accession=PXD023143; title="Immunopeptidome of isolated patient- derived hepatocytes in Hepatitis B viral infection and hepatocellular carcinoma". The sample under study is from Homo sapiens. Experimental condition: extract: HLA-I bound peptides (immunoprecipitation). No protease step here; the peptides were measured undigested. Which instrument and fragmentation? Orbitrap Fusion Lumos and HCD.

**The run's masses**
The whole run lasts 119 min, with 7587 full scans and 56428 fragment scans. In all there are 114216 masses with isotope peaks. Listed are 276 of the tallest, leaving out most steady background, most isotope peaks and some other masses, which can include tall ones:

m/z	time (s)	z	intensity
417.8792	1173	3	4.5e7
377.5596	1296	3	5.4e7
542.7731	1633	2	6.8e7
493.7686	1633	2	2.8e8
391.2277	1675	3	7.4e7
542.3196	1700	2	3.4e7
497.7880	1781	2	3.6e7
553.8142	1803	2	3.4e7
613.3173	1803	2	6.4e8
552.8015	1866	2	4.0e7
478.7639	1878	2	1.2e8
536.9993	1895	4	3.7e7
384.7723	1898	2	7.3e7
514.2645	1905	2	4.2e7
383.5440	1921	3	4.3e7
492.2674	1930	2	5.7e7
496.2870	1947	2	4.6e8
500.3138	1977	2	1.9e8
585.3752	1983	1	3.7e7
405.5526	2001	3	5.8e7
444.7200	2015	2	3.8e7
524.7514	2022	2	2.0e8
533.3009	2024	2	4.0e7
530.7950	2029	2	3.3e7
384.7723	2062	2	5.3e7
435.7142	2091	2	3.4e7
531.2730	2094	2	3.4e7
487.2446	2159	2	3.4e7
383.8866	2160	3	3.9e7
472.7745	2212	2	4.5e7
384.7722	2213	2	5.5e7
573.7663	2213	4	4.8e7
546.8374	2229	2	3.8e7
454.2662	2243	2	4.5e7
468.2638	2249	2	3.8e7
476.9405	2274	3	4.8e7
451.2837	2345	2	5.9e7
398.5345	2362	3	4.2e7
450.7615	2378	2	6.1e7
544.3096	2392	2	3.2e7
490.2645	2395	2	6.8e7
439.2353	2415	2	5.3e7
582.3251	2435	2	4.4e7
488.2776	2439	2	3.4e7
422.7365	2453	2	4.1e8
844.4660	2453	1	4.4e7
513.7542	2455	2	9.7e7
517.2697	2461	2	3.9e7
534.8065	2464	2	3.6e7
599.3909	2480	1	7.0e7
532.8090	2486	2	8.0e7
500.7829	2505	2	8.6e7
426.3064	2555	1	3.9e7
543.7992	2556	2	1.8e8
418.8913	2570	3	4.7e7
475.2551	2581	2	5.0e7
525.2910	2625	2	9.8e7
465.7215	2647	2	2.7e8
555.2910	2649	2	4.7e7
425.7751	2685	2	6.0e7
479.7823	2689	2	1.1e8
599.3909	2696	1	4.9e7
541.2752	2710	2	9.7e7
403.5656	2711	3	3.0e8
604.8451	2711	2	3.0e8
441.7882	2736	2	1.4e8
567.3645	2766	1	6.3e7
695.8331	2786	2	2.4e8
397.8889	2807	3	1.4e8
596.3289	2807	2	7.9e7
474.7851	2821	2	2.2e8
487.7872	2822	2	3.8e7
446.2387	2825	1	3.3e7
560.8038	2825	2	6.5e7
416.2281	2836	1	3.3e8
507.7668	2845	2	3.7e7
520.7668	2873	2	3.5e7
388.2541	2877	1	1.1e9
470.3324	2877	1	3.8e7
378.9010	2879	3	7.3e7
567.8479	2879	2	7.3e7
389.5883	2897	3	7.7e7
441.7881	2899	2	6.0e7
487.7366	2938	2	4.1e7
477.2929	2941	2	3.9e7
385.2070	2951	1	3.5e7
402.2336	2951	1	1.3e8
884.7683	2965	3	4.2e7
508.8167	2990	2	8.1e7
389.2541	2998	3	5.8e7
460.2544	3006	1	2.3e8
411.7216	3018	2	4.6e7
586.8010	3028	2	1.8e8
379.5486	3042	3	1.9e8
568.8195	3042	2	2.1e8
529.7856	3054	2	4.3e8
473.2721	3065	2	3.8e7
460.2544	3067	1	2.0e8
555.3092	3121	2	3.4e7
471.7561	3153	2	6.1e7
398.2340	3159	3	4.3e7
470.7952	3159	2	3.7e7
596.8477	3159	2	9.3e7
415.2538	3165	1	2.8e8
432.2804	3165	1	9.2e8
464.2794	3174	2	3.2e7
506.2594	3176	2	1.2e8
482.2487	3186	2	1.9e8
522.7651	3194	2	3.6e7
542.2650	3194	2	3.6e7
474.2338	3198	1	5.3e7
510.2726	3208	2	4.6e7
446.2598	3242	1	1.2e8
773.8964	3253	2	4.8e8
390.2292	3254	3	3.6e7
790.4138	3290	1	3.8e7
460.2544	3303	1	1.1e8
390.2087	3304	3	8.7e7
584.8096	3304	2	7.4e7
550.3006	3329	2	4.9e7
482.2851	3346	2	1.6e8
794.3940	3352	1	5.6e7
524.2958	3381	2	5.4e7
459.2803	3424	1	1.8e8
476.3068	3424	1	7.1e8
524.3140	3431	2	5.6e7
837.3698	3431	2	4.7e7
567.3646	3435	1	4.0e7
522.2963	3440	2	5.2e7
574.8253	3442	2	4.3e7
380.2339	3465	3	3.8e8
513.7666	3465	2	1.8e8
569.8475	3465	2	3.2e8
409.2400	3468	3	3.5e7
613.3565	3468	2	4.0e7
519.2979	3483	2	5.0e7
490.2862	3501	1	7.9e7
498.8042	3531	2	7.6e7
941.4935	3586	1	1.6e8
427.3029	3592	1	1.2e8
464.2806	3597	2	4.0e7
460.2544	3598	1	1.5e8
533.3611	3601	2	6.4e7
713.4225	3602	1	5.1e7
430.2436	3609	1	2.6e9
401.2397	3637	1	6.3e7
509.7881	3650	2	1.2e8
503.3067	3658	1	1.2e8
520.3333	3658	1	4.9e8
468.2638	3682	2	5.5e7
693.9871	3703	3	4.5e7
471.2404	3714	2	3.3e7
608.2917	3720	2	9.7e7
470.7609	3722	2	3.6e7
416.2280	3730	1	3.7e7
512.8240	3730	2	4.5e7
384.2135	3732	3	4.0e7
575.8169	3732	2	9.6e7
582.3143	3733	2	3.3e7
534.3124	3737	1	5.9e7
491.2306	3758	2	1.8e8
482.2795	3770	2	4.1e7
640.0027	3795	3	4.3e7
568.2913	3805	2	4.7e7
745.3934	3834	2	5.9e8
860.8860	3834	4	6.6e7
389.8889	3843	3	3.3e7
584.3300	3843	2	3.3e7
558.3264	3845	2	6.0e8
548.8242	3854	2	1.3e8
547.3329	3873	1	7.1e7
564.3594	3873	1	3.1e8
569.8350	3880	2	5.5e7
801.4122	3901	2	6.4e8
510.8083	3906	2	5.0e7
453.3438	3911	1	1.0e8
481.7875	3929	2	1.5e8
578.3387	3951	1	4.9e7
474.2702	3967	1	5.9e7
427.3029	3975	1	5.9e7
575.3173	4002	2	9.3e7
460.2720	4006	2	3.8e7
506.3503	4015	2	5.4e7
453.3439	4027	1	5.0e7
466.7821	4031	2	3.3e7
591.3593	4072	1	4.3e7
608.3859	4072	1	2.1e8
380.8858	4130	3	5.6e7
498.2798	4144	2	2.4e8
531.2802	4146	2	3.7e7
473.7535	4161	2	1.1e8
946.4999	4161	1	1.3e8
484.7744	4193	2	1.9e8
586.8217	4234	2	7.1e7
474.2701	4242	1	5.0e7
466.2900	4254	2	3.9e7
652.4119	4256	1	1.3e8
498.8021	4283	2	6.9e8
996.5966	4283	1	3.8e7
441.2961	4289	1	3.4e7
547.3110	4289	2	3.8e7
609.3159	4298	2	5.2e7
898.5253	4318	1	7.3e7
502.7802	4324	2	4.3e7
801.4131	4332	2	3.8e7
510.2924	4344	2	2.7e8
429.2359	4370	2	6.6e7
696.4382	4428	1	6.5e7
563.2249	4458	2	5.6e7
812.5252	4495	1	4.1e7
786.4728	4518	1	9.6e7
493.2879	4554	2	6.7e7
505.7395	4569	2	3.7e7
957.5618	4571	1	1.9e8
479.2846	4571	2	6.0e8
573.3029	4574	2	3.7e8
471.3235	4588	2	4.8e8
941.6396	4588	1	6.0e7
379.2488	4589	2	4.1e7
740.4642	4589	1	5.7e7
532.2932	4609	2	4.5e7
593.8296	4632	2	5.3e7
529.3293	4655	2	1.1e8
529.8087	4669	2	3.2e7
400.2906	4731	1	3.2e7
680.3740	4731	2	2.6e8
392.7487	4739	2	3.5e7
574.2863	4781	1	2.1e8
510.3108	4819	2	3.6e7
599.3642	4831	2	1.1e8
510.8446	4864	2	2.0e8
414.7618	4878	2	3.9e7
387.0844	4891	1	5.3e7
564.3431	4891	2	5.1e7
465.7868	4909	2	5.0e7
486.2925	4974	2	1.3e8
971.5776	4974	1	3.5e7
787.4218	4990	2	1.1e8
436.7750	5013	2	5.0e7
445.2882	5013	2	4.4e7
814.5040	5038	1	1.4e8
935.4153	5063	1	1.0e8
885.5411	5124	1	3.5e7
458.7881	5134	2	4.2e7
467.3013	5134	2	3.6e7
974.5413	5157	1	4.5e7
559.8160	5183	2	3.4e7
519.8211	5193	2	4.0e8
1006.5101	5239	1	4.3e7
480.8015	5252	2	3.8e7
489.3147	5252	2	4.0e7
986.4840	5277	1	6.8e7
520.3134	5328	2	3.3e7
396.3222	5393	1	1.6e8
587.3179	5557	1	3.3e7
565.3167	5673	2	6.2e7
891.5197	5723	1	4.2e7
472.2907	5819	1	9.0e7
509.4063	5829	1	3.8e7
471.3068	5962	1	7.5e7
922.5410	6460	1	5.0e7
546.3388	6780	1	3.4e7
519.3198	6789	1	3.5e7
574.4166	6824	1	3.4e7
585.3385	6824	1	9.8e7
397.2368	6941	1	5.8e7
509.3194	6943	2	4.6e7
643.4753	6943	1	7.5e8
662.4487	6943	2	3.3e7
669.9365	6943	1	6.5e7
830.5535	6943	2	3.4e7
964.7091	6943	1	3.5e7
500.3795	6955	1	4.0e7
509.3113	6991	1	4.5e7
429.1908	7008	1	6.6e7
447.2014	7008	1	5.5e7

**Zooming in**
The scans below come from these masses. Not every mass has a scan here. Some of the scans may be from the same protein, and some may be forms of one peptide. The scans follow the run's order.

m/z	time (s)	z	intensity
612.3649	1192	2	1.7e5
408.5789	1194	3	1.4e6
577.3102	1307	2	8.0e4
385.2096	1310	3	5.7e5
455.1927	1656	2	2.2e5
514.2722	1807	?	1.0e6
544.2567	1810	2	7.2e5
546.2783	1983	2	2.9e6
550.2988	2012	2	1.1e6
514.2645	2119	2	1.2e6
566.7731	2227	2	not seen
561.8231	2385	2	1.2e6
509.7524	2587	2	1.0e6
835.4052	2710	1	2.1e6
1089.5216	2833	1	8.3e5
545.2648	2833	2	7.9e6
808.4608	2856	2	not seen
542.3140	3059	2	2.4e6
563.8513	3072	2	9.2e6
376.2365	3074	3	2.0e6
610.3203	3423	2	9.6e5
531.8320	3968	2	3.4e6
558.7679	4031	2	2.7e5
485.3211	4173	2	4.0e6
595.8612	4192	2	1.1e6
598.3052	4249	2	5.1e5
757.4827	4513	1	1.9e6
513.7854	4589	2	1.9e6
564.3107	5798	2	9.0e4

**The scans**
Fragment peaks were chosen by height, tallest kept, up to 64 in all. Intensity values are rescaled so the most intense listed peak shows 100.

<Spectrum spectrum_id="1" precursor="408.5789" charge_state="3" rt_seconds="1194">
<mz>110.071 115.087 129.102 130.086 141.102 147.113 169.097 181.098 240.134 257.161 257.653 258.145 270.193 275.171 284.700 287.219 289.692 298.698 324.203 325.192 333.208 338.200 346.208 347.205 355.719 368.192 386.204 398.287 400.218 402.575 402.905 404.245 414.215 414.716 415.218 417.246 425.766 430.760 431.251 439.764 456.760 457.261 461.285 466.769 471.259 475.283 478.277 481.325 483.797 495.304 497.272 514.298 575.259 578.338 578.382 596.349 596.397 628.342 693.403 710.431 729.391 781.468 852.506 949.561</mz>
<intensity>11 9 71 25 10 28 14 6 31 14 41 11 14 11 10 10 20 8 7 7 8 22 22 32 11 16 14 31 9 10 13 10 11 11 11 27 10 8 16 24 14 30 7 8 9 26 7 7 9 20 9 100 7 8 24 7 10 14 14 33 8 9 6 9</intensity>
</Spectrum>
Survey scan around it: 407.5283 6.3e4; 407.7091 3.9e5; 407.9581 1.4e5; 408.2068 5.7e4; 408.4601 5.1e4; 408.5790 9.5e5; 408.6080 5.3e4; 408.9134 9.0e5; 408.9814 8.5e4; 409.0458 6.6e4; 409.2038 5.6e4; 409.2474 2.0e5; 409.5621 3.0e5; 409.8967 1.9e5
Matched peaks:
| m/z | ion |
|---|---|
| 147.113 | y(1) +K |
| 275.171 | y(2) +Q |
| 346.208 | y(3) +A |
| 417.246 | y(4) +A |
| 514.298 | y(5) +P |
| 257.653 | y(5)++ |
| 628.342 | y(6) +N |
| 729.391 | y(7) +T |
| 270.193 | b(2) +RL |
| 398.287 | b(3) +K |
| 298.698 | b(5)++ +PT |
| 710.431 | b(6) +N |
| 355.719 | b(6)++ |
| 404.245 | b(7)++ +P |
| 439.764 | b(8)++ +A |
| 949.561 | b(9) +A |
| 475.283 | b(9)++ |
| 129.102 | y(1)-H2O |
| 130.086 | y(1)-NH3 |
| 257.161 | y(2)-H2O |
| 258.145 | y(2)-NH3 |
| 400.218 | y(4)-NH3 |
| 497.272 | y(5)-NH3 |
| 578.382 | b(5)-H2O |
| 289.692 | b(5)-H2O++ |
| 693.403 | b(6)-NH3 |
| 347.205 | b(6)-NH3++ |
| 430.760 | b(8)-H2O++ |
| 431.251 | b(8)-NH3++ |
| 466.769 | b(9)-NH3++ |
| 402.575 | p-H2O+++ |
| 402.905 | p-NH3+++ |
| 141.102 | internal PA-CO |
| 169.097 | internal PA |
| 240.134 | internal PAA |
| 368.192 | internal PAAQ |
Best hit: RLKPTNPAAQK
How sure: near certain, 99%

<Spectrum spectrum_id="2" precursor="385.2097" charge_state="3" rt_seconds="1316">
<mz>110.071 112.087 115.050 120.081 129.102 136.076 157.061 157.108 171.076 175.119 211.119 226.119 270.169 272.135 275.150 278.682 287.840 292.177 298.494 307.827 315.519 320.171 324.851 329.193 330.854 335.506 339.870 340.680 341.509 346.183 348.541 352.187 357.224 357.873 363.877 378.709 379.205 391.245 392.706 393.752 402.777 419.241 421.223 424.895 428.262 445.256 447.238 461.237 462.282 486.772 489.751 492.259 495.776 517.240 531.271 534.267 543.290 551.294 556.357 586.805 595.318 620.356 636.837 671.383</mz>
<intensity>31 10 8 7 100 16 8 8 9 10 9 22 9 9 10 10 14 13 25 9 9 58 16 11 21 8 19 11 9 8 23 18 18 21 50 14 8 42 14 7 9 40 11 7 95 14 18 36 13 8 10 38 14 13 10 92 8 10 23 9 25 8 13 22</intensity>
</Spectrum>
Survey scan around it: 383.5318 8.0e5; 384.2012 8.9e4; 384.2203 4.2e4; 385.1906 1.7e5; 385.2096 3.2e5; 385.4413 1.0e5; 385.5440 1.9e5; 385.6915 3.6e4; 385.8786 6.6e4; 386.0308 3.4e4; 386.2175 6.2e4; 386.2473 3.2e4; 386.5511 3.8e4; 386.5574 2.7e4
Matched peaks:
| m/z | ion |
|---|---|
| 421.223 | y(3) +RM[+15.9949]V |
| 492.259 | y(4) +A |
| 620.356 | y(5) +K |
| 320.171 | b(2) +RY |
| 419.241 | b(3) +V |
| 534.267 | b(4) +D |
| 445.256 | b(7)++ +KAR |
| 357.224 | y(3)-CH4SO |
| 428.262 | y(4)-CH4SO |
| 556.357 | y(5)-CH4SO |
| 671.383 | y(6)-CH4SO |
| 517.240 | b(4)-NH3 |
| 292.177 | a(2) |
| 391.245 | a(3) |
| 363.877 | p-CH4SO+++ |
| 379.205 | p-H2O+++ |
| 112.087 | immonium R-NH3 |
| 136.076 | immonium Y |
Best hit: RYVDKARM[+15.9949]V
How sure: near certain, 99%

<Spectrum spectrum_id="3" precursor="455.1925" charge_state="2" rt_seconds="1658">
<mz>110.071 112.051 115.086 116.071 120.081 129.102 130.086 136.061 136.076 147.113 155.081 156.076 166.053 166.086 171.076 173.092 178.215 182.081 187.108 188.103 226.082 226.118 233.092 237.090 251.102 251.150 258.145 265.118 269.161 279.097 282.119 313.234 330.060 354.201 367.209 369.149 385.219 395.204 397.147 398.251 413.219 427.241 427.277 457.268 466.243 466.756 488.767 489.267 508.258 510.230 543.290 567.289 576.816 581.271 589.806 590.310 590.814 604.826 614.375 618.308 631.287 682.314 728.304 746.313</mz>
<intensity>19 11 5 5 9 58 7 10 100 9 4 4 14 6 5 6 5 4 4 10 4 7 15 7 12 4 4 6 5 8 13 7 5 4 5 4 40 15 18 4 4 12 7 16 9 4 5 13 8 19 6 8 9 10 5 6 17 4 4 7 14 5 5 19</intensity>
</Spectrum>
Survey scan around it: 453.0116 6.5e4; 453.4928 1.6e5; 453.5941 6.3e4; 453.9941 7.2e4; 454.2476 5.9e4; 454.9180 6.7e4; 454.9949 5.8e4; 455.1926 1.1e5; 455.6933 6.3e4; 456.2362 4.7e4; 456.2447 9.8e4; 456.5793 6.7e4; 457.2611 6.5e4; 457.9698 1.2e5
Matched peaks:
| m/z | ion |
|---|---|
| 166.053 | y(1) +M[+15.9949] |
| 237.090 | y(2) +A |
| 631.287 | y(6) |
| 746.313 | y(7) +D |
| 279.097 | b(2) +YD |
| 173.092 | y(2)-CH4SO |
| 567.289 | y(6)-CH4SO |
| 682.314 | y(7)-CH4SO |
| 728.304 | y(7)-H2O |
| 251.102 | a(2) |
| 282.119 | internal SGH |
| 395.204 | internal SGHI |
| 397.147 | internal DSGH |
| 110.071 | immonium H |
| 136.076 | immonium Y |
Best hit: YDSGHIAM[+15.9949]
How sure: near certain, 98%

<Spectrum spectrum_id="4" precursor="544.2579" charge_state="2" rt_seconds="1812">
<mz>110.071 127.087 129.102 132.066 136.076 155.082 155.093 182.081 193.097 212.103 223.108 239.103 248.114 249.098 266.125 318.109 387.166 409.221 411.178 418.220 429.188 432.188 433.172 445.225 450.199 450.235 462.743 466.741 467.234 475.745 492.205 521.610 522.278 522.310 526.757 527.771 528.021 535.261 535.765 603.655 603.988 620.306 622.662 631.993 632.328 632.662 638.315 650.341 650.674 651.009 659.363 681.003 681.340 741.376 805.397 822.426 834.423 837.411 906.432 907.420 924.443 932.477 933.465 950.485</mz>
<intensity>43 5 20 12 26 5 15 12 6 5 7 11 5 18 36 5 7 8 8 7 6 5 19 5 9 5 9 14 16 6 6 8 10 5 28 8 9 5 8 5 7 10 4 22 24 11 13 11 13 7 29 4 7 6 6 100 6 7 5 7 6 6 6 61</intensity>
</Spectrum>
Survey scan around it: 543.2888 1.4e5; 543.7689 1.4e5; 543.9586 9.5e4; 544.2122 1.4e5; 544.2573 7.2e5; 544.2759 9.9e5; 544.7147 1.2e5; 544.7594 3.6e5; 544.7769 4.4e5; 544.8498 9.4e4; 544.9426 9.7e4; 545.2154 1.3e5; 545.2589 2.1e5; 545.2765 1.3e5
Matched peaks:
| m/z | ion |
|---|---|
| 182.081 | y(1) +Y |
| 239.103 | y(2) +G |
| 450.199 | y(4) +PN |
| 837.411 | y(8) |
| 924.443 | y(9) +S |
| 450.235 | b(4) |
| 638.315 | b(6) +ST |
| 906.432 | b(9) +PNG |
| 432.188 | y(4)-H2O |
| 433.172 | y(4)-NH3 |
| 907.420 | y(9)-NH3 |
| 620.306 | b(6)-H2O |
| 223.108 | a(2) |
| 136.076 | immonium Y |
Best hit: YSKASTPNGY
How sure: near certain, 99%
Apparently also in the isolation window: HQYHIRAY/2 at m/z 544.28, with b(2) 266.125, y(3) 409.221, b(3) 429.188, y(5) 659.363, y(6) 822.426, y(7) 950.485

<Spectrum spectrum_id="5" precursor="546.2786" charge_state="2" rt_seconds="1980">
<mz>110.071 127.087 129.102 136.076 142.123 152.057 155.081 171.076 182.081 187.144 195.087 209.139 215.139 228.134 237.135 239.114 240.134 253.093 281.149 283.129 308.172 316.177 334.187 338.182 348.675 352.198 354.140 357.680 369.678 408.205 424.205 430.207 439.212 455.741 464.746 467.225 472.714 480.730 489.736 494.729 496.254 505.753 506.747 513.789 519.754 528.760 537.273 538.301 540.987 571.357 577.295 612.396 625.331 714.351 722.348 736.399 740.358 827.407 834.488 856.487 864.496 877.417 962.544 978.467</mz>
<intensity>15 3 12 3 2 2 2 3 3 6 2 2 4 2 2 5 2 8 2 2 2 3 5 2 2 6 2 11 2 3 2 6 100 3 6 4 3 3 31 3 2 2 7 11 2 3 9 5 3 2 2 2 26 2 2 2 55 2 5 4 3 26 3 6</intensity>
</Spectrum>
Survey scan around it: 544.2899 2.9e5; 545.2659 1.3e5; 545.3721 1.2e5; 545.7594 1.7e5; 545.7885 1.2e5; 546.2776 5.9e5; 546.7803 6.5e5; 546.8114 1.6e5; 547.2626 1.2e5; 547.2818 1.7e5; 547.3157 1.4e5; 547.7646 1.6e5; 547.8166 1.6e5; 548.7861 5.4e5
Matched peaks:
| m/z | ion |
|---|---|
| 182.081 | y(1) +Y |
| 338.182 | y(2) +R |
| 538.301 | y(4) +SI |
| 625.331 | y(5) +S |
| 740.358 | y(6) +D |
| 877.417 | y(7) +H |
| 439.212 | y(7)++ |
| 978.467 | y(8) +T |
| 489.736 | y(8)++ |
| 215.139 | b(2) +LT |
| 352.198 | b(3) +H |
| 467.225 | b(4) +D |
| 455.741 | b(8)++ |
| 722.348 | y(6)-H2O |
| 430.207 | y(7)-H2O++ |
| 480.730 | y(8)-H2O++ |
| 334.187 | b(3)-H2O |
| 187.144 | a(2) |
| 537.273 | p-H2O++ |
| 239.114 | internal TH |
| 253.093 | internal HD |
| 354.140 | internal THD |
| 110.071 | immonium H |
| 136.076 | immonium Y |
Best hit: LTHDSSIRY
How sure: near certain, 99%

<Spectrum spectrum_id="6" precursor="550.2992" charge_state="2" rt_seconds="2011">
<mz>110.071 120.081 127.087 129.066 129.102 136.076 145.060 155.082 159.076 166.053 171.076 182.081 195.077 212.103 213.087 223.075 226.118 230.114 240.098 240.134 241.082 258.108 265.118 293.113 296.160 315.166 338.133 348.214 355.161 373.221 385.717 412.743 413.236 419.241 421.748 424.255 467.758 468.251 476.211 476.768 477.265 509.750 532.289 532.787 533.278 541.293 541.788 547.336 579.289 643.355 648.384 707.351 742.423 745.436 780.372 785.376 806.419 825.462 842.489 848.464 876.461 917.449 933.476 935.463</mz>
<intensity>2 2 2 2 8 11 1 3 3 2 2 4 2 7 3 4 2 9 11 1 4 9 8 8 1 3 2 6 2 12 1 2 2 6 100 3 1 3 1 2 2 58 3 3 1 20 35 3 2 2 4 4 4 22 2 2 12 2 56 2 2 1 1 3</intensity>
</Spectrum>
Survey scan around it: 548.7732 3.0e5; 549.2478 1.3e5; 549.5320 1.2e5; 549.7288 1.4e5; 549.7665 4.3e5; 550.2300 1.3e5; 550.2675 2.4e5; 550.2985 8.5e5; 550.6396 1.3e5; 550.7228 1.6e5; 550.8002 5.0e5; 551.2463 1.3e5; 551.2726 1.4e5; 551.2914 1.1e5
Matched peaks:
| m/z | ion |
|---|---|
| 419.241 | y(3) +PRF |
| 547.336 | y(4) +K |
| 648.384 | y(5) +T |
| 745.436 | y(6) +P |
| 373.221 | y(6)++ |
| 842.489 | y(7) +P |
| 421.748 | y(7)++ |
| 258.108 | b(2) +QE |
| 355.161 | b(3) +P |
| 467.758 | b(8)++ |
| 825.462 | y(7)-NH3 |
| 412.743 | y(7)-H2O++ |
| 413.236 | y(7)-NH3++ |
| 477.265 | y(8)-H2O++ |
| 240.098 | b(2)-H2O |
| 241.082 | b(2)-NH3 |
| 338.133 | b(3)-NH3 |
| 230.114 | a(2) |
| 541.293 | p-H2O++ |
| 541.788 | p-NH3++ |
| 296.160 | internal PPT |
| 424.255 | internal PPTK |
| 120.081 | immonium F |
Best hit: QEPPTKPRF
How sure: near certain, 99%

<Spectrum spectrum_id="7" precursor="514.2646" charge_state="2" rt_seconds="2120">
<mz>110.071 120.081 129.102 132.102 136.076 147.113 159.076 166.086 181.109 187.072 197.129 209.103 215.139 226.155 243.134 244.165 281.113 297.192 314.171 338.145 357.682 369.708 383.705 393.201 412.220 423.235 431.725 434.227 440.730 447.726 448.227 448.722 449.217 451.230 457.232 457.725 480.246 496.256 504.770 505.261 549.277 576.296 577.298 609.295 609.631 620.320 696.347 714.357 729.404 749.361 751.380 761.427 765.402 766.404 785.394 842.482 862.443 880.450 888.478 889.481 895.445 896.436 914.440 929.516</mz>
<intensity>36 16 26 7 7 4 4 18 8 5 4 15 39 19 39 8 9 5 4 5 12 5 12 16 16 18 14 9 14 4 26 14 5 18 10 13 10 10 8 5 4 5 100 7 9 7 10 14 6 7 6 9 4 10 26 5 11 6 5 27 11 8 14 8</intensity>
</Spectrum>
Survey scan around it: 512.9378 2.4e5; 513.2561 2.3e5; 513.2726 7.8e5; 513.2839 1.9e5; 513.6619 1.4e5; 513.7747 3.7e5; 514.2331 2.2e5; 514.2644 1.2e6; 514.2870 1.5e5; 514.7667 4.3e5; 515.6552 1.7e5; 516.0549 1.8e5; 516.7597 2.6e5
Matched peaks:
| m/z | ion |
|---|---|
| 166.086 | y(1) +F |
| 281.113 | y(2) +D |
| 480.246 | y(4) +KA |
| 577.298 | y(5) +P |
| 714.357 | y(6) +H |
| 357.682 | y(6)++ |
| 785.394 | y(7) +A |
| 393.201 | y(7)++ |
| 914.440 | y(8) +E |
| 457.725 | y(8)++ |
| 243.134 | b(2) +LE |
| 314.171 | b(3) +A |
| 451.230 | b(4) +H |
| 862.443 | b(8) |
| 431.725 | b(8)++ |
| 696.347 | y(6)-H2O |
| 729.404 | b(7)-H2O |
| 215.139 | a(2) |
| 423.235 | a(4) |
| 505.261 | p-H2O++ |
| 159.076 | internal AD-CO |
| 181.109 | internal AH-CO |
| 187.072 | internal AD |
| 209.103 | internal AH |
| 226.155 | internal PK |
| 297.192 | internal PKA |
| 338.145 | internal EAH |
| 412.220 | internal PKAD |
| 110.071 | immonium H |
| 120.081 | immonium F |
Best hit: LEAHPKADF
How sure: near certain, 99%

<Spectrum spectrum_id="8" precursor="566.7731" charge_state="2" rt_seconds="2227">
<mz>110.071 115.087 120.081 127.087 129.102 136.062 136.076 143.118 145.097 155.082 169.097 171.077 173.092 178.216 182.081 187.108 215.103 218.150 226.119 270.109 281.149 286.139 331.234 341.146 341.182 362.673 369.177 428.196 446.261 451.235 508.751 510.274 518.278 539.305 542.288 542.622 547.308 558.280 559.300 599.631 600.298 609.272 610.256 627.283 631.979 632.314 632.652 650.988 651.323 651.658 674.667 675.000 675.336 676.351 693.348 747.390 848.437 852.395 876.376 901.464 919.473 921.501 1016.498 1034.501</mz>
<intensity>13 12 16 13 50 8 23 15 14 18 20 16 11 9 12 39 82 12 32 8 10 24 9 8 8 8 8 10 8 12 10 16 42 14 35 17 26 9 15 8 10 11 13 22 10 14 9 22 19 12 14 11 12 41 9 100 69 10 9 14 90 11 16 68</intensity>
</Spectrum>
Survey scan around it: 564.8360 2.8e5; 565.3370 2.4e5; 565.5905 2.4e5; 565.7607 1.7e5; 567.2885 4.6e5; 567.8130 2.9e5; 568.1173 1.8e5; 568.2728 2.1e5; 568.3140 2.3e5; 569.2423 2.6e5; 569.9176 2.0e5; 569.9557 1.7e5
Matched peaks:
| m/z | ion |
|---|---|
| 182.081 | y(1) +Y |
| 281.149 | y(2) +V |
| 627.283 | b(5) |
| 852.395 | b(7) +PQ |
| 609.272 | b(5)-H2O |
| 610.256 | b(5)-NH3 |
| 136.076 | immonium Y |
Best hit: QQQQNPQVY
How sure: very likely, 90%

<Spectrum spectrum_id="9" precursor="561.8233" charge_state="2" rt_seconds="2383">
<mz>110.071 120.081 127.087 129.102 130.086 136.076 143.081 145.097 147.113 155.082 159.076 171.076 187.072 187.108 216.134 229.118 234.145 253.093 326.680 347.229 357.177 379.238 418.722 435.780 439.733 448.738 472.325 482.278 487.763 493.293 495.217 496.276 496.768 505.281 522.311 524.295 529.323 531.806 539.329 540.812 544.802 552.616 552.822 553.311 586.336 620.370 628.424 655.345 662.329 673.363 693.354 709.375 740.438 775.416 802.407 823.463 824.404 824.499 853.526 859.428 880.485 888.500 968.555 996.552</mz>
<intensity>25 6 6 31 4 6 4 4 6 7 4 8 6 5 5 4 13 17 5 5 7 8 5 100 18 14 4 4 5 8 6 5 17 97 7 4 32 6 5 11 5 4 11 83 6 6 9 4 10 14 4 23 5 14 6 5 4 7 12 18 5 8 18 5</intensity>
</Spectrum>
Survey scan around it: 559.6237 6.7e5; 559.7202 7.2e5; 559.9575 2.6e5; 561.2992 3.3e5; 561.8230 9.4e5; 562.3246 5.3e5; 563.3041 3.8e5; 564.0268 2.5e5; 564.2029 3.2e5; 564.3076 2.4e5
Matched peaks:
| m/z | ion |
|---|---|
| 472.325 | y(4) |
| 628.424 | y(5) +R |
| 379.238 | y(6)++ +E |
| 435.780 | y(7)++ +L |
| 493.293 | y(8)++ +D |
| 253.093 | b(2) +HD |
| 495.217 | b(4) +LE |
| 439.733 | b(7)++ +RAR |
| 496.276 | b(8)++ +L |
| 740.438 | y(6)-NH3 |
| 853.526 | y(7)-NH3 |
| 968.555 | y(8)-NH3 |
| 487.763 | b(8)-NH3++ |
| 552.822 | p-H2O++ |
| 553.311 | p-NH3++ |
| 229.118 | internal DL |
| 110.071 | immonium H |
Best hit: HDLERARLL
How sure: near certain, 99%

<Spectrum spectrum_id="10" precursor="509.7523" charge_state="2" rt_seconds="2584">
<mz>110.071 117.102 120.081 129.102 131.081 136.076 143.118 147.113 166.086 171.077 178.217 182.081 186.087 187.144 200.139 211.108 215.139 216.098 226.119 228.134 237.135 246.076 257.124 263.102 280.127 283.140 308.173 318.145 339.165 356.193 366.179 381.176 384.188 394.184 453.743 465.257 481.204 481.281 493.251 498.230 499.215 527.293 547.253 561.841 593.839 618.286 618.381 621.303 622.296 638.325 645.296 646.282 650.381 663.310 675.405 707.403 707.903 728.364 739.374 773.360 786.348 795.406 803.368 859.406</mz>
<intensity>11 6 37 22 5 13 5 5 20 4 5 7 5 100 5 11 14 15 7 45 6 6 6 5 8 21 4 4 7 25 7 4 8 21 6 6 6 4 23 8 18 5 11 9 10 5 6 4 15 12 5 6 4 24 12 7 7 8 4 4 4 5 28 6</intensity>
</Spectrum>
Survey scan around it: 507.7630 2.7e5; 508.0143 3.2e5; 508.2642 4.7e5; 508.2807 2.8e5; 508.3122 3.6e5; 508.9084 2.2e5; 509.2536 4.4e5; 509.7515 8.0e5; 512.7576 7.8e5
Matched peaks:
| m/z | ion |
|---|---|
| 166.086 | y(1) +F |
| 280.127 | y(2) +N |
| 381.176 | y(3) +T |
| 663.310 | y(6) +PGQ |
| 228.134 | b(2) +VQ |
| 356.193 | b(3) +Q |
| 638.325 | b(6) +PGQ |
| 739.374 | b(7) +T |
| 263.102 | y(2)-NH3 |
| 645.296 | y(6)-H2O |
| 646.282 | y(6)-NH3 |
| 773.360 | y(7)-H2O |
| 211.108 | b(2)-NH3 |
| 339.165 | b(3)-NH3 |
| 621.303 | b(6)-NH3 |
| 200.139 | a(2) |
| 283.140 | internal QPG |
| 384.188 | internal PGQT |
| 498.230 | internal PGQTN |
| 120.081 | immonium F |
Best hit: VQQPGQTNF
How sure: near certain, 99%

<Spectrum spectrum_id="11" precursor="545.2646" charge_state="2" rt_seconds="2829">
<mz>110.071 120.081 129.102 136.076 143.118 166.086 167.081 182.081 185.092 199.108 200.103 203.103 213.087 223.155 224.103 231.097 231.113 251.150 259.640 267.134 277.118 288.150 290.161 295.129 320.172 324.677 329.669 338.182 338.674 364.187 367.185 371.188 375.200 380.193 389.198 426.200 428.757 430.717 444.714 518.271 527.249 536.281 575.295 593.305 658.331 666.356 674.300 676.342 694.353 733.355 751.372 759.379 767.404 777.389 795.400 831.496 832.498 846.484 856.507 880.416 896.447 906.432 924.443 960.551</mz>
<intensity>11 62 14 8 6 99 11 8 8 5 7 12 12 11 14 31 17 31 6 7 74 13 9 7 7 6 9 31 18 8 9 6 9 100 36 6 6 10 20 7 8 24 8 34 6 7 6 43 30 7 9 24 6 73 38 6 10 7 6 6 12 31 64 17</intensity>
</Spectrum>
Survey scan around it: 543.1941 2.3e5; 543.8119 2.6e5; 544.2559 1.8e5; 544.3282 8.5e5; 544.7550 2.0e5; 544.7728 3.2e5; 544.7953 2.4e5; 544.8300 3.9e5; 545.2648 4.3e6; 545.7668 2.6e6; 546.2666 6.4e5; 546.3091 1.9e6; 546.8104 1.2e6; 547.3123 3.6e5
Matched peaks:
| m/z | ion |
|---|---|
| 166.086 | y(1) +F |
| 295.129 | y(2) +E |
| 251.150 | b(2) +HL |
| 338.182 | b(3) +S |
| 536.281 | b(5) +PT |
| 593.305 | b(6) +G |
| 694.353 | b(7) +T |
| 795.400 | b(8) +T |
| 924.443 | b(9) +E |
| 277.118 | y(2)-H2O |
| 320.172 | b(3)-H2O |
| 518.271 | b(5)-H2O |
| 259.640 | b(5)-H2O++ |
| 575.295 | b(6)-H2O |
| 288.150 | b(6)-H2O++ |
| 676.342 | b(7)-H2O |
| 338.674 | b(7)-H2O++ |
| 777.389 | b(8)-H2O |
| 389.198 | b(8)-H2O++ |
| 906.432 | b(9)-H2O |
| 223.155 | a(2) |
| 666.356 | a(7) |
| 767.404 | a(8) |
| 896.447 | a(9) |
| 167.081 | internal SP-H2O |
| 185.092 | internal SP |
| 199.108 | internal PT |
| 203.103 | internal TT |
| 213.087 | internal TE-H2O |
| 231.097 | internal TE |
| 110.071 | immonium H |
| 120.081 | immonium F |
Best hit: HLSPTGTTEF
How sure: near certain, 99%

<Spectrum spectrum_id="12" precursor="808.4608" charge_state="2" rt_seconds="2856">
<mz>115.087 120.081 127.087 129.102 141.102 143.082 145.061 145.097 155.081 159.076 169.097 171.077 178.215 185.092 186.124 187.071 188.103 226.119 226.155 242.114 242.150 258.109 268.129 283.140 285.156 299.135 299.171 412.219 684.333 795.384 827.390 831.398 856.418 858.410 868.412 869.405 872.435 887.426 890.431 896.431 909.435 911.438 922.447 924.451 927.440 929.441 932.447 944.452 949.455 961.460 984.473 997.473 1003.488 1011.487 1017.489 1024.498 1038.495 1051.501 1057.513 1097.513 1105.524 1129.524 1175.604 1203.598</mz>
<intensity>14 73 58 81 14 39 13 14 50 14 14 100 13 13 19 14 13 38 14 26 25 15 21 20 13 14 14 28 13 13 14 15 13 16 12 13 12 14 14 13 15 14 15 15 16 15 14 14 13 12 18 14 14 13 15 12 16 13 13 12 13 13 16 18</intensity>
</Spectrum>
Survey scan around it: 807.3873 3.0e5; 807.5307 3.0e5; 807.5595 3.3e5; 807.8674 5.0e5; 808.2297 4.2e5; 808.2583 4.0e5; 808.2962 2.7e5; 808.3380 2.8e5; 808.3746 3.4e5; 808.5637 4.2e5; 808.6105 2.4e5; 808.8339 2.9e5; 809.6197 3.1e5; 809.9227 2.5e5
Matched peaks: none
Best hit: unknown

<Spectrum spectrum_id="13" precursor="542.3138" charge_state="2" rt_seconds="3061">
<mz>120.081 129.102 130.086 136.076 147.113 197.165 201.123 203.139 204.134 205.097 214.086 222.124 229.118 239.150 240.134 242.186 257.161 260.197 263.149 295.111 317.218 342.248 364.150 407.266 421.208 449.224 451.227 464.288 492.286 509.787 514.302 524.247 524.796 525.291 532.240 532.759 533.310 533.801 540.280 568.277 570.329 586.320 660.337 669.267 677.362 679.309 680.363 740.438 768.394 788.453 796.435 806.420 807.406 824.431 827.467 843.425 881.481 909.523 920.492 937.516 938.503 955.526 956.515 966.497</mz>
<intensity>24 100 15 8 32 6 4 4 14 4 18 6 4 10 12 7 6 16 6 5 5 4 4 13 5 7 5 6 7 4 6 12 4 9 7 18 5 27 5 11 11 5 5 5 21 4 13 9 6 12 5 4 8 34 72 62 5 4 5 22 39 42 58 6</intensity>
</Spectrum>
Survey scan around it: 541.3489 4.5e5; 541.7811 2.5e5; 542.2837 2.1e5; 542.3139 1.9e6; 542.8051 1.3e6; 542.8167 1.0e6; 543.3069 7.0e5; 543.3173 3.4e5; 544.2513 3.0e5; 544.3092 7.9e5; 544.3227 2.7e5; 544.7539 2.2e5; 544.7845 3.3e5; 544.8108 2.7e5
Matched peaks:
| m/z | ion |
|---|---|
| 147.113 | y(1) +K |
| 260.197 | y(2) +I |
| 407.266 | y(3) +F |
| 570.329 | y(4) +Y |
| 740.438 | y(6) +GL |
| 827.467 | y(7) +S |
| 955.526 | y(8) +Q |
| 257.161 | b(2) +KQ |
| 514.302 | b(5) +SGL |
| 677.362 | b(6) +Y |
| 824.431 | b(7) +F |
| 937.516 | b(8) +I |
| 129.102 | y(1)-H2O |
| 130.086 | y(1)-NH3 |
| 938.503 | y(8)-NH3 |
| 239.150 | b(2)-H2O |
| 240.134 | b(2)-NH3 |
| 660.337 | b(6)-NH3 |
| 806.420 | b(7)-H2O |
| 807.406 | b(7)-NH3 |
| 920.492 | b(8)-NH3 |
| 796.435 | a(7) |
| 909.523 | a(8) |
| 533.310 | p-H2O++ |
| 533.801 | p-NH3++ |
| 421.208 | internal SGLY |
| 120.081 | immonium F |
| 136.076 | immonium Y |
Best hit: KQSGLYFIK
How sure: near certain, 99%
Apparently also in the isolation window: KLYSEFLGK/2 at m/z 542.81, with y(2) 204.134, b(2) 242.186, y(3) 317.218, y(4) 464.288, b(4) 492.286, y(6) 680.363, b(6) 768.394, y(7) 843.425, b(7) 881.481, y(8) 956.515

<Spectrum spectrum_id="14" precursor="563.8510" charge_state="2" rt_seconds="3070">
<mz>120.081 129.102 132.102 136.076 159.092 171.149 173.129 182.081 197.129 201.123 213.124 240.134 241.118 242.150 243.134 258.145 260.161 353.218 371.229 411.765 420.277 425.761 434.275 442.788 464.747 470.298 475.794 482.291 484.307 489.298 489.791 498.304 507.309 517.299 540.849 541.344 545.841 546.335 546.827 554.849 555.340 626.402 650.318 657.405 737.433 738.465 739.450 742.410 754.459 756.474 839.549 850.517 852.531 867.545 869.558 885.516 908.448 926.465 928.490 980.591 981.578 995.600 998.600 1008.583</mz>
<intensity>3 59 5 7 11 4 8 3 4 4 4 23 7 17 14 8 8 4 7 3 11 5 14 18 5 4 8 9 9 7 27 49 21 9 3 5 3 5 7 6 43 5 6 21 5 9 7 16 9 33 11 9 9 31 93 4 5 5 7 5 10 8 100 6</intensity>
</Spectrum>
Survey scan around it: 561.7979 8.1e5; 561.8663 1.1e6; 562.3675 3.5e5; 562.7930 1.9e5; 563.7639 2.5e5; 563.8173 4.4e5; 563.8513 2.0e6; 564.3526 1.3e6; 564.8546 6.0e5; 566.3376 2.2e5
Matched peaks:
| m/z | ion |
|---|---|
| 132.102 | y(1) +L |
| 260.161 | y(2) +Q |
| 657.405 | y(5) +RQL |
| 756.474 | y(6) +V |
| 869.558 | y(7) +L |
| 998.600 | y(8) +E |
| 258.145 | b(2) +KE |
| 371.229 | b(3) +L |
| 470.298 | b(4) +V |
| 626.402 | b(5) +R |
| 754.459 | b(6) +Q |
| 867.545 | b(7) +L |
| 434.275 | b(7)++ |
| 995.600 | b(8) +Q |
| 498.304 | b(8)++ |
| 242.150 | y(2)-H2O |
| 243.134 | y(2)-NH3 |
| 739.450 | y(6)-NH3 |
| 852.531 | y(7)-NH3 |
| 980.591 | y(8)-H2O |
| 981.578 | y(8)-NH3 |
| 240.134 | b(2)-H2O |
| 241.118 | b(2)-NH3 |
| 353.218 | b(3)-H2O |
| 737.433 | b(6)-NH3 |
| 850.517 | b(7)-NH3 |
| 425.761 | b(7)-NH3++ |
| 489.298 | b(8)-H2O++ |
| 489.791 | b(8)-NH3++ |
| 839.549 | a(7) |
| 554.849 | p-H2O++ |
| 555.340 | p-NH3++ |
Best hit: KELVRQLQL
How sure: near certain, 99%

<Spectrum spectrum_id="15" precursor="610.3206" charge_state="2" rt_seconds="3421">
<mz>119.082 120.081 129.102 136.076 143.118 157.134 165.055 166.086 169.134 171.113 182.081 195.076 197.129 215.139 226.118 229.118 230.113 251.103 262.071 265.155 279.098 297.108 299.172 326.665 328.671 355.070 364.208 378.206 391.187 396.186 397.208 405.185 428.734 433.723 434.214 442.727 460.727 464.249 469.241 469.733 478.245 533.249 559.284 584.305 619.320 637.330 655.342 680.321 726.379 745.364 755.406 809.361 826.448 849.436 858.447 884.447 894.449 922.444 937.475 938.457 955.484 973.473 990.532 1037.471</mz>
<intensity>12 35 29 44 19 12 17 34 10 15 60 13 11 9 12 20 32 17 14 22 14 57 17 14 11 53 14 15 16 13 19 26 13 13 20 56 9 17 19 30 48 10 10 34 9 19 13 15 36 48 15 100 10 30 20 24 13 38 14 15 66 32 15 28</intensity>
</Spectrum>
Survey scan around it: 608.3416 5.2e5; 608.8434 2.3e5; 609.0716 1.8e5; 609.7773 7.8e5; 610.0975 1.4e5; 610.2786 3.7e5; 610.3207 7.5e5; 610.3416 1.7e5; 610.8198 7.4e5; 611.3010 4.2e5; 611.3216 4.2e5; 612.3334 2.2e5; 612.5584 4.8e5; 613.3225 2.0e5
Matched peaks:
| m/z | ion |
|---|---|
| 166.086 | y(1) +F |
| 265.155 | y(2) +V |
| 990.532 | y(9) |
| 230.113 | b(2) +TQ |
| 559.284 | b(5) +KNS |
| 328.671 | b(6)++ +P |
| 755.406 | b(7) +V |
| 378.206 | b(7)++ |
| 884.447 | b(8) +E |
| 442.727 | b(8)++ |
| 955.484 | b(9) +A |
| 478.245 | b(9)++ |
| 433.723 | b(8)-H2O++ |
| 434.214 | b(8)-NH3++ |
| 937.475 | b(9)-H2O |
| 938.457 | b(9)-NH3 |
| 469.241 | b(9)-H2O++ |
| 469.733 | b(9)-NH3++ |
| 397.208 | internal PVEA |
| 120.081 | immonium F |
Best hit: TQKNSPVEAVF
How sure: near certain, 99%
Apparently also in the isolation window: TQRM[+15.9949]FEIDY/2 at m/z 609.78, with y(1) 182.081, y(2) 297.108, b(4) 533.249, b(5) 680.321, b(6) 809.361, b(7) 922.444, b(8) 1037.471

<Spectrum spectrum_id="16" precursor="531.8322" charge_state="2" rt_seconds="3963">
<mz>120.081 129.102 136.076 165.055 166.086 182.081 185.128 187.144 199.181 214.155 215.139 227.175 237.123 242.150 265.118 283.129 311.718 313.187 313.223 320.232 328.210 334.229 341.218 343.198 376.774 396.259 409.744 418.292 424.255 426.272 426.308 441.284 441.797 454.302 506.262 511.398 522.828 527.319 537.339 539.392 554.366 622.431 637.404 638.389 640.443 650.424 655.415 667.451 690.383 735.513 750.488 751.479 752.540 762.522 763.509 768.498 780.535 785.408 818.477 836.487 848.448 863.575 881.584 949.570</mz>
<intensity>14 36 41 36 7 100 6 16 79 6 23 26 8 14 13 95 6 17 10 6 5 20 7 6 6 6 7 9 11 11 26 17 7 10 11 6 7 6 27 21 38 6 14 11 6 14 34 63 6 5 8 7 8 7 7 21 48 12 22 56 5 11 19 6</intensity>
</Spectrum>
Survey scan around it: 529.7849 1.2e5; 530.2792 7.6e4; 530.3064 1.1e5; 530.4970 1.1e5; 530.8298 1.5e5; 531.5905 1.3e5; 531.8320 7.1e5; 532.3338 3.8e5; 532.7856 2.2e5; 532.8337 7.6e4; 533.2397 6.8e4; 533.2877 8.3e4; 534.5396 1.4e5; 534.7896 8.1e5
Matched peaks:
| m/z | ion |
|---|---|
| 182.081 | y(1) +Y |
| 283.129 | y(2) +T |
| 836.487 | y(7) |
| 949.570 | y(8) +I |
| 227.175 | b(2) +LI |
| 426.308 | b(4) +KA |
| 539.392 | b(5) +I |
| 667.451 | b(6) +Q |
| 334.229 | b(6)++ |
| 780.535 | b(7) +L |
| 881.584 | b(8) +T |
| 265.118 | y(2)-H2O |
| 506.262 | y(4)-H2O |
| 690.383 | y(6)-H2O |
| 818.477 | y(7)-H2O |
| 409.744 | y(7)-H2O++ |
| 650.424 | b(6)-NH3 |
| 762.522 | b(7)-H2O |
| 763.509 | b(7)-NH3 |
| 863.575 | b(8)-H2O |
| 199.181 | a(2) |
| 511.398 | a(5) |
| 752.540 | a(7) |
| 522.828 | p-H2O++ |
| 185.128 | internal AI |
| 187.144 | internal LT-CO |
| 214.155 | internal IQ-CO |
| 215.139 | internal LT |
| 242.150 | internal IQ |
| 313.187 | internal AIQ |
| 313.223 | internal IKA |
| 343.198 | internal QLT |
| 426.272 | internal AIQL |
| 441.284 | internal KAIQ |
| 136.076 | immonium Y |
Best hit: LIKAIQLTY
How sure: near certain, 99%

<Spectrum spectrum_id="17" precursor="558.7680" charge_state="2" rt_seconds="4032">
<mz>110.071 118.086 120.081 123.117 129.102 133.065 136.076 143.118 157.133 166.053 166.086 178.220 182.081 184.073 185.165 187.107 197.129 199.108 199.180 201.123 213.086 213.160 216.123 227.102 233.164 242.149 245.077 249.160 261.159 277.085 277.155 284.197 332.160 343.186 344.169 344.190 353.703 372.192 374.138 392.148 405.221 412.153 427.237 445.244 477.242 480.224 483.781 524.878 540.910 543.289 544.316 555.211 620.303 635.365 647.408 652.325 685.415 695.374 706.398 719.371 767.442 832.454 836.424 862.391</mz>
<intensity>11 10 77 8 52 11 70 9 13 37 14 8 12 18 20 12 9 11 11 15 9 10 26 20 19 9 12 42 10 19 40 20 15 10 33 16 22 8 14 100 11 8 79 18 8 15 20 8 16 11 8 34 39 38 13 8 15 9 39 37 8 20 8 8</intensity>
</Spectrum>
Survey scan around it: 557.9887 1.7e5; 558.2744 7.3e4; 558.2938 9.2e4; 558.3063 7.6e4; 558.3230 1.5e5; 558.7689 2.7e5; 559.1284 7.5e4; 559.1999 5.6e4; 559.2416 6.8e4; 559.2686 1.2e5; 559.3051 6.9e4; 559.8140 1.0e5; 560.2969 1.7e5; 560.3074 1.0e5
Matched peaks:
| m/z | ion |
|---|---|
| 166.053 | y(1) +M[+15.9949] |
| 392.148 | y(3) +PE |
| 555.211 | y(4) +Y |
| 277.155 | b(2) +YL |
| 277.085 | y(2)-H2O |
| 374.138 | y(3)-H2O |
| 445.244 | b(4)-H2O |
| 544.316 | b(5)-H2O |
| 249.160 | a(2) |
| 136.076 | immonium Y |
Best hit: YLVSVYPEM[+15.9949]
How sure: near certain, 99%

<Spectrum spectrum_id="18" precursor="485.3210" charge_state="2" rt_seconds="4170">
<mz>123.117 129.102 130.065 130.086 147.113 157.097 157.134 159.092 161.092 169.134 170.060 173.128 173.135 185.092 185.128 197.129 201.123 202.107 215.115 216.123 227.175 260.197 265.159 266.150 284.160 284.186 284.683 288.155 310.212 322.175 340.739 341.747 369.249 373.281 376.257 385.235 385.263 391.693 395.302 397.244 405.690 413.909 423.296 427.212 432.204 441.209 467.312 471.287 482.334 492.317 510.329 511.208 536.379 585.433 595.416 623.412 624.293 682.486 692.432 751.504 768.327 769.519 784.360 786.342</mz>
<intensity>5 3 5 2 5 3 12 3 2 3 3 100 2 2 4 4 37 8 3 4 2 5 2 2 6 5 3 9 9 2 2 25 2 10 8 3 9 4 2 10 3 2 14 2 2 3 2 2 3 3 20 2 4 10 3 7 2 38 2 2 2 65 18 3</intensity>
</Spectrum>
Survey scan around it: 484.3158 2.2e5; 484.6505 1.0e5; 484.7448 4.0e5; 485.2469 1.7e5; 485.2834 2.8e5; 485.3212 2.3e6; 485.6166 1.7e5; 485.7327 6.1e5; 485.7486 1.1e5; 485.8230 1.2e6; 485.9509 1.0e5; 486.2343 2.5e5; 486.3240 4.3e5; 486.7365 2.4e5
Matched peaks:
| m/z | ion |
|---|---|
| 147.113 | y(1) +K |
| 260.197 | y(2) +I |
| 373.281 | y(3) +L |
| 585.433 | y(5) +VI |
| 682.486 | y(6) +P |
| 341.747 | y(6)++ |
| 769.519 | y(7) +S |
| 385.263 | y(7)++ |
| 201.123 | b(2) +SL |
| 288.155 | b(3) +S |
| 129.102 | y(1)-H2O |
| 130.086 | y(1)-NH3 |
| 751.504 | y(7)-H2O |
| 376.257 | y(7)-H2O++ |
| 692.432 | b(7)-H2O |
| 173.128 | a(2) |
| 157.097 | internal SP-CO |
| 169.134 | internal PV-CO |
| 185.092 | internal SP |
| 197.129 | internal PV |
| 227.175 | internal IL |
| 266.150 | internal SPV-H2O |
| 284.160 | internal SPV |
| 310.212 | internal PVI |
| 397.244 | internal LSPV |
| 423.296 | internal PVIL |
| 536.379 | internal PVILI |
Best hit: SLSPVILIK
How sure: near certain, 99%

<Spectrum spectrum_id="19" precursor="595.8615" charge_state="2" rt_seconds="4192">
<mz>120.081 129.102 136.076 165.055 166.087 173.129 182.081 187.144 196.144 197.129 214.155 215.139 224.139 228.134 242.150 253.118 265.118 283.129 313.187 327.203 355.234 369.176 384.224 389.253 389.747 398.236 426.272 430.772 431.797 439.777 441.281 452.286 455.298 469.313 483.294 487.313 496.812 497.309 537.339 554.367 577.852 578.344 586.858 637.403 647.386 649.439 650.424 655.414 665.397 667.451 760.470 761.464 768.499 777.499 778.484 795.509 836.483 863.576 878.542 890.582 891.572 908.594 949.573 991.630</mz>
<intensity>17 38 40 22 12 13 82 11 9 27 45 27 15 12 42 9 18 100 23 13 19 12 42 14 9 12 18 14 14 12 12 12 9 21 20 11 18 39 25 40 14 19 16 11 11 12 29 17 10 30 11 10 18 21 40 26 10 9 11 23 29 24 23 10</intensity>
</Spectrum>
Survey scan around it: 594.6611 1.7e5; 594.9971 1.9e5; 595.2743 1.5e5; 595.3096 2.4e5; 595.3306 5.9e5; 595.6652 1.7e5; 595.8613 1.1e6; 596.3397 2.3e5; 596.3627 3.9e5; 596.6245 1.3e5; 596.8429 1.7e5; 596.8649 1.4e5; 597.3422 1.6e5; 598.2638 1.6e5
Relative to scan 16, the neutral mass is about 128.06 Da heavier. Recurring here: scan 16's y(1), y(2), y(7) and y(8). Shifted by that mass: that scan's b(2) to 355.234 (b(3) here), b(4) to 554.367 (b(5) here), b(5) to 667.451 (b(6) here), b(6) to 795.509 (b(7) here), b(7) to 908.594 (b(8) here).
Matched peaks:
| m/z | ion |
|---|---|
| 182.081 | y(1) +Y |
| 283.129 | y(2) +T |
| 836.483 | y(7) |
| 949.573 | y(8) +I |
| 242.150 | b(2) +QL |
| 355.234 | b(3) +I |
| 554.367 | b(5) +KA |
| 667.451 | b(6) +I |
| 795.509 | b(7) +Q |
| 908.594 | b(8) +L |
| 265.118 | y(2)-H2O |
| 224.139 | b(2)-H2O |
| 537.339 | b(5)-NH3 |
| 649.439 | b(6)-H2O |
| 650.424 | b(6)-NH3 |
| 777.499 | b(7)-H2O |
| 778.484 | b(7)-NH3 |
| 389.253 | b(7)-H2O++ |
| 389.747 | b(7)-NH3++ |
| 890.582 | b(8)-H2O |
| 891.572 | b(8)-NH3 |
| 991.630 | b(9)-H2O |
| 496.812 | b(9)-NH3++ |
| 214.155 | a(2) |
| 586.858 | p-H2O++ |
| 187.144 | internal LT-CO |
| 197.129 | internal LT-H2O |
| 215.139 | internal LT |
| 313.187 | internal AIQ |
| 426.272 | internal AIQL |
| 441.281 | internal KAIQ |
| 136.076 | immonium Y |
Best hit: QLIKAIQLTY
How sure: near certain, 99%

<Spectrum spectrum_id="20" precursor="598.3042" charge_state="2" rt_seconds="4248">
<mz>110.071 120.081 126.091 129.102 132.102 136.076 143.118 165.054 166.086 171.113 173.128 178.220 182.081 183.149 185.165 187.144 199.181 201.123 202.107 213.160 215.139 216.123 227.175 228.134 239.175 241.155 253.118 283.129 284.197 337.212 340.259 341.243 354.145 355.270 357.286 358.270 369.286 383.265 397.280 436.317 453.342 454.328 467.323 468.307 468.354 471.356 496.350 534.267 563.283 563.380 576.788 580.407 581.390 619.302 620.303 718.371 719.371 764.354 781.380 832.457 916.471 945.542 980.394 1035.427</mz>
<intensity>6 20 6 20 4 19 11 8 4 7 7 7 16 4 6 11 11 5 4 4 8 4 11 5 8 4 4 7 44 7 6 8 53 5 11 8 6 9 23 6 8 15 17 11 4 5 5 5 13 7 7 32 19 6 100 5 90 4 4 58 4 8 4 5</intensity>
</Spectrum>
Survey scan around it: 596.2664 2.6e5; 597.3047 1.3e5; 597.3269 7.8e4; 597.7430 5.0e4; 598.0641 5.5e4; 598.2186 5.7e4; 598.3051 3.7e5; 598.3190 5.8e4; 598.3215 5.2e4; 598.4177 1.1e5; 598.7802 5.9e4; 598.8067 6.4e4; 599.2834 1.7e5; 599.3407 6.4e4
Matched peaks: none
Best hit: no peptide assigned

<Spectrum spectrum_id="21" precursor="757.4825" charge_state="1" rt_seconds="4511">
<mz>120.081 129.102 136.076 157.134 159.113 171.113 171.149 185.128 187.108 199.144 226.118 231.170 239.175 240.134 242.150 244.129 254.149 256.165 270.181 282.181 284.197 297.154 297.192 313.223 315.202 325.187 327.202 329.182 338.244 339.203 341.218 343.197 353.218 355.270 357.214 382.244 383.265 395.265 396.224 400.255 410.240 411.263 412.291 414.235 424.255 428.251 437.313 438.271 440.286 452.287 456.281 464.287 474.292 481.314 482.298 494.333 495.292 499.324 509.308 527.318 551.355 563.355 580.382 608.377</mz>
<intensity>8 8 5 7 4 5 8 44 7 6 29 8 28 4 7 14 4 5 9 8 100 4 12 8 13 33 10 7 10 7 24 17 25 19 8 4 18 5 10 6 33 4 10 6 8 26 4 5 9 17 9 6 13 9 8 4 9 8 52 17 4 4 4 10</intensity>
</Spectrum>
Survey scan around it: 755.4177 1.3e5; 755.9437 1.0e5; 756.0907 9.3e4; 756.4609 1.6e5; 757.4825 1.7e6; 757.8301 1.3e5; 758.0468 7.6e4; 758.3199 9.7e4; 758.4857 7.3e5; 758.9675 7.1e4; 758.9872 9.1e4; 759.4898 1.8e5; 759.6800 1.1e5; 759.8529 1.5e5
Matched peaks:
| m/z | ion |
|---|---|
| 231.170 | y(2) +VL |
| 474.292 | y(5) +VGS |
| 185.128 | b(2) +LA |
| 284.197 | b(3) +V |
| 383.265 | b(4) +V |
| 440.286 | b(5) +G |
| 527.318 | b(6) +S |
| 357.214 | y(4)-H2O |
| 456.281 | y(5)-H2O |
| 509.308 | b(6)-H2O |
| 608.377 | b(7)-H2O |
| 157.134 | a(2) |
| 355.270 | a(4) |
| 412.291 | a(5) |
| 499.324 | a(6) |
| 226.118 | internal VGS-H2O |
| 244.129 | internal VGS |
| 256.165 | internal VVG |
| 270.181 | internal AVV |
| 327.202 | internal AVVG |
| 343.197 | internal VVGS |
Best hit: LAVVGSVL
How sure: very likely, 90%
Alternatives: AIVKDVL, long shot, 10%

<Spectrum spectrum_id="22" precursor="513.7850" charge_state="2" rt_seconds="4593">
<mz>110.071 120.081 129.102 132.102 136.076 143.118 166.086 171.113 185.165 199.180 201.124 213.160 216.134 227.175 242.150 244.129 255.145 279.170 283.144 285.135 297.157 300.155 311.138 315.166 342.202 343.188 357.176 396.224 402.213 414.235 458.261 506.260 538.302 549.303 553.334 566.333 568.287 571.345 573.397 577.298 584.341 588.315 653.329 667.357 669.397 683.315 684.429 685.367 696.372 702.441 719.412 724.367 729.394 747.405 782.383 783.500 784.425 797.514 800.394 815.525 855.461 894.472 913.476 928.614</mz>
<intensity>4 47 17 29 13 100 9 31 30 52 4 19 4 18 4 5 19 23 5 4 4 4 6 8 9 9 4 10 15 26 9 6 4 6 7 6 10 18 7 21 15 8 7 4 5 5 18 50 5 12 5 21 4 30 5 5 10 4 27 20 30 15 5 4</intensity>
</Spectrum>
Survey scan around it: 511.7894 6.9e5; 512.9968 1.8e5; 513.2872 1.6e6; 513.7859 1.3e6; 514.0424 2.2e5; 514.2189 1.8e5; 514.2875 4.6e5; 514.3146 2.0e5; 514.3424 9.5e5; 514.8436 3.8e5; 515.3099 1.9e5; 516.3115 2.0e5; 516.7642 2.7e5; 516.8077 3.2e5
Matched peaks:
| m/z | ion |
|---|---|
| 255.145 | y(2) +HV |
| 402.213 | y(3) +F |
| 588.315 | y(5) +SV |
| 685.367 | y(6) +P |
| 343.188 | y(6)++ |
| 800.394 | y(7) +D |
| 913.476 | y(8) +L |
| 227.175 | b(2) +LL |
| 342.202 | b(3) +D |
| 667.357 | y(6)-H2O |
| 782.383 | y(7)-H2O |
| 199.180 | a(2) |
| 568.287 | internal PSVFH |
| 110.071 | immonium H |
| 120.081 | immonium F |
Best hit: LLDPSVFHV
How sure: near certain, 99%
Apparently also in the isolation window: GLADKVYFL/2 at m/z 513.29, with y(1) 132.102, b(2) 171.113, b(3) 242.150, y(2) 279.170, b(4) 357.176, b(6) 584.341, y(5) 669.397, b(7) 747.405, y(6) 784.425, y(7) 855.461, b(8) 894.472

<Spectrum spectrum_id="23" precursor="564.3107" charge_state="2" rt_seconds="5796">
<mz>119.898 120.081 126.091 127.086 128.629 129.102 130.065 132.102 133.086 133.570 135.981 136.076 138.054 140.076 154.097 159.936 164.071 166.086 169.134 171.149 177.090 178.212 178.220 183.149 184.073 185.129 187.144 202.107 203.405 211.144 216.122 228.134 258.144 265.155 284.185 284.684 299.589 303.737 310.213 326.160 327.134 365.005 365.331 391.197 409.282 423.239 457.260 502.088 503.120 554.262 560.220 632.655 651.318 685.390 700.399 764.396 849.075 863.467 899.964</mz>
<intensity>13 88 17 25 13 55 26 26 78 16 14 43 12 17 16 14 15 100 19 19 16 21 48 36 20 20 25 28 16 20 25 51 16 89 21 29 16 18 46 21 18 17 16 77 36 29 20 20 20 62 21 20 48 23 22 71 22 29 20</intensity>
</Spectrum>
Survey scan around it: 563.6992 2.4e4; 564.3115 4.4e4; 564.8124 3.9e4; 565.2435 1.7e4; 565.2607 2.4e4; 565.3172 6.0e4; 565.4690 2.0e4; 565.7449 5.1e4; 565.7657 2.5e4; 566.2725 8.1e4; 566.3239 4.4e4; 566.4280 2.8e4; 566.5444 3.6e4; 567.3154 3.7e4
Matched peaks:
| m/z | ion |
|---|---|
| 166.086 | y(1) +F |
| 265.155 | y(2) +V |
| 228.134 | b(2) +VQ |
| 391.197 | b(3) +Y |
| 554.262 | b(4) +Y |
| 651.318 | b(5) +P |
| 764.396 | b(6) +I |
| 863.467 | b(7) +V |
| 310.213 | internal PIV |
| 409.282 | internal PIVV |
| 120.081 | immonium F |
| 136.076 | immonium Y |
Best hit: VQYYPIVVF
How sure: near certain, 99%

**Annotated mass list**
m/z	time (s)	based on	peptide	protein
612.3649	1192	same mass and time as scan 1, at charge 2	RLKPTNPAAQK	NUP98
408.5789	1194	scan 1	RLKPTNPAAQK	NUP98
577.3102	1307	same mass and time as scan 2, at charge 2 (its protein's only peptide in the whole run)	RYVDKARM[+15.9949]V	HOOK2 (rests on one peptide)
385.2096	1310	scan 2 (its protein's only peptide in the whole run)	RYVDKARM[+15.9949]V	HOOK2 (rests on one peptide)
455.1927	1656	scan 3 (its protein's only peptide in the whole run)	YDSGHIAM[+15.9949]	PGGT1B (rests on one peptide)
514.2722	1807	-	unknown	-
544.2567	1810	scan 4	YSKASTPNGY	FGG
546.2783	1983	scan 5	LTHDSSIRY	FGG
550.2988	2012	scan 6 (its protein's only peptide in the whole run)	QEPPTKPRF	HDAC4 (rests on one peptide)
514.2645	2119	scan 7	LEAHPKADF	PRRC2C
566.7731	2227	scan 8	QQQQNPQVY	PRRC2C
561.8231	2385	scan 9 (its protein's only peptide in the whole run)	HDLERARLL	BRPF1 (or a close relative) (rests on one peptide)
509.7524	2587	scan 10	VQQPGQTNF	PRRC2C
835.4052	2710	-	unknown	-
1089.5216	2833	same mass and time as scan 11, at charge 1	HLSPTGTTEF	FGG
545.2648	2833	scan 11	HLSPTGTTEF	FGG
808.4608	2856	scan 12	unknown	-
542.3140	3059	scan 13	KQSGLYFIK	FGG
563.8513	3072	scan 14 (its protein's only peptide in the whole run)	KELVRQLQL	LRRC47 (rests on one peptide)
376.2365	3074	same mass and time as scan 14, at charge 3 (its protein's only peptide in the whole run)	KELVRQLQL	LRRC47 (rests on one peptide)
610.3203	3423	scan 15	TQKNSPVEAVF	NUP98
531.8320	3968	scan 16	LIKAIQLTY	FGG
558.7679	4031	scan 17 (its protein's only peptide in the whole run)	YLVSVYPEM[+15.9949]	GALNT18 (rests on one peptide)
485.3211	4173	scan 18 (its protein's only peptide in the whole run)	SLSPVILIK	CRYBG1 (rests on one peptide)
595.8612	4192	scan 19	QLIKAIQLTY	FGG
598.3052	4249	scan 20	unknown	-
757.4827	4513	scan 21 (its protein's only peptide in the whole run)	LAVVGSVL	TMEM161A (rests on one peptide)
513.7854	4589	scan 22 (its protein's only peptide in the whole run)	LLDPSVFHV	NOC4L (rests on one peptide)
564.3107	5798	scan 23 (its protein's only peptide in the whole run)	VQYYPIVVF	TJP3 (rests on one peptide)

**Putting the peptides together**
- Scans 1 and 15: 2 peptides of Nuclear pore complex protein Nup98-Nup96 (NUP98, P52948). These scans cover residues 532-542 and 1325-1335 of its 1817 residues.
- Scans 4, 5, 11, 13, 16 and 19: 6 peptides of Fibrinogen gamma chain (FGG, P02679). These scans cover residues 85-94, 127-135, 188-196, 243-252 and 380-389 of its 453 residues.
- Scans 7, 8 and 10: 3 peptides of Protein PRRC2C (PRRC2C, Q9Y520). These scans cover residues 854-862, 2370-2378 and 2561-2569 of its 2896 residues.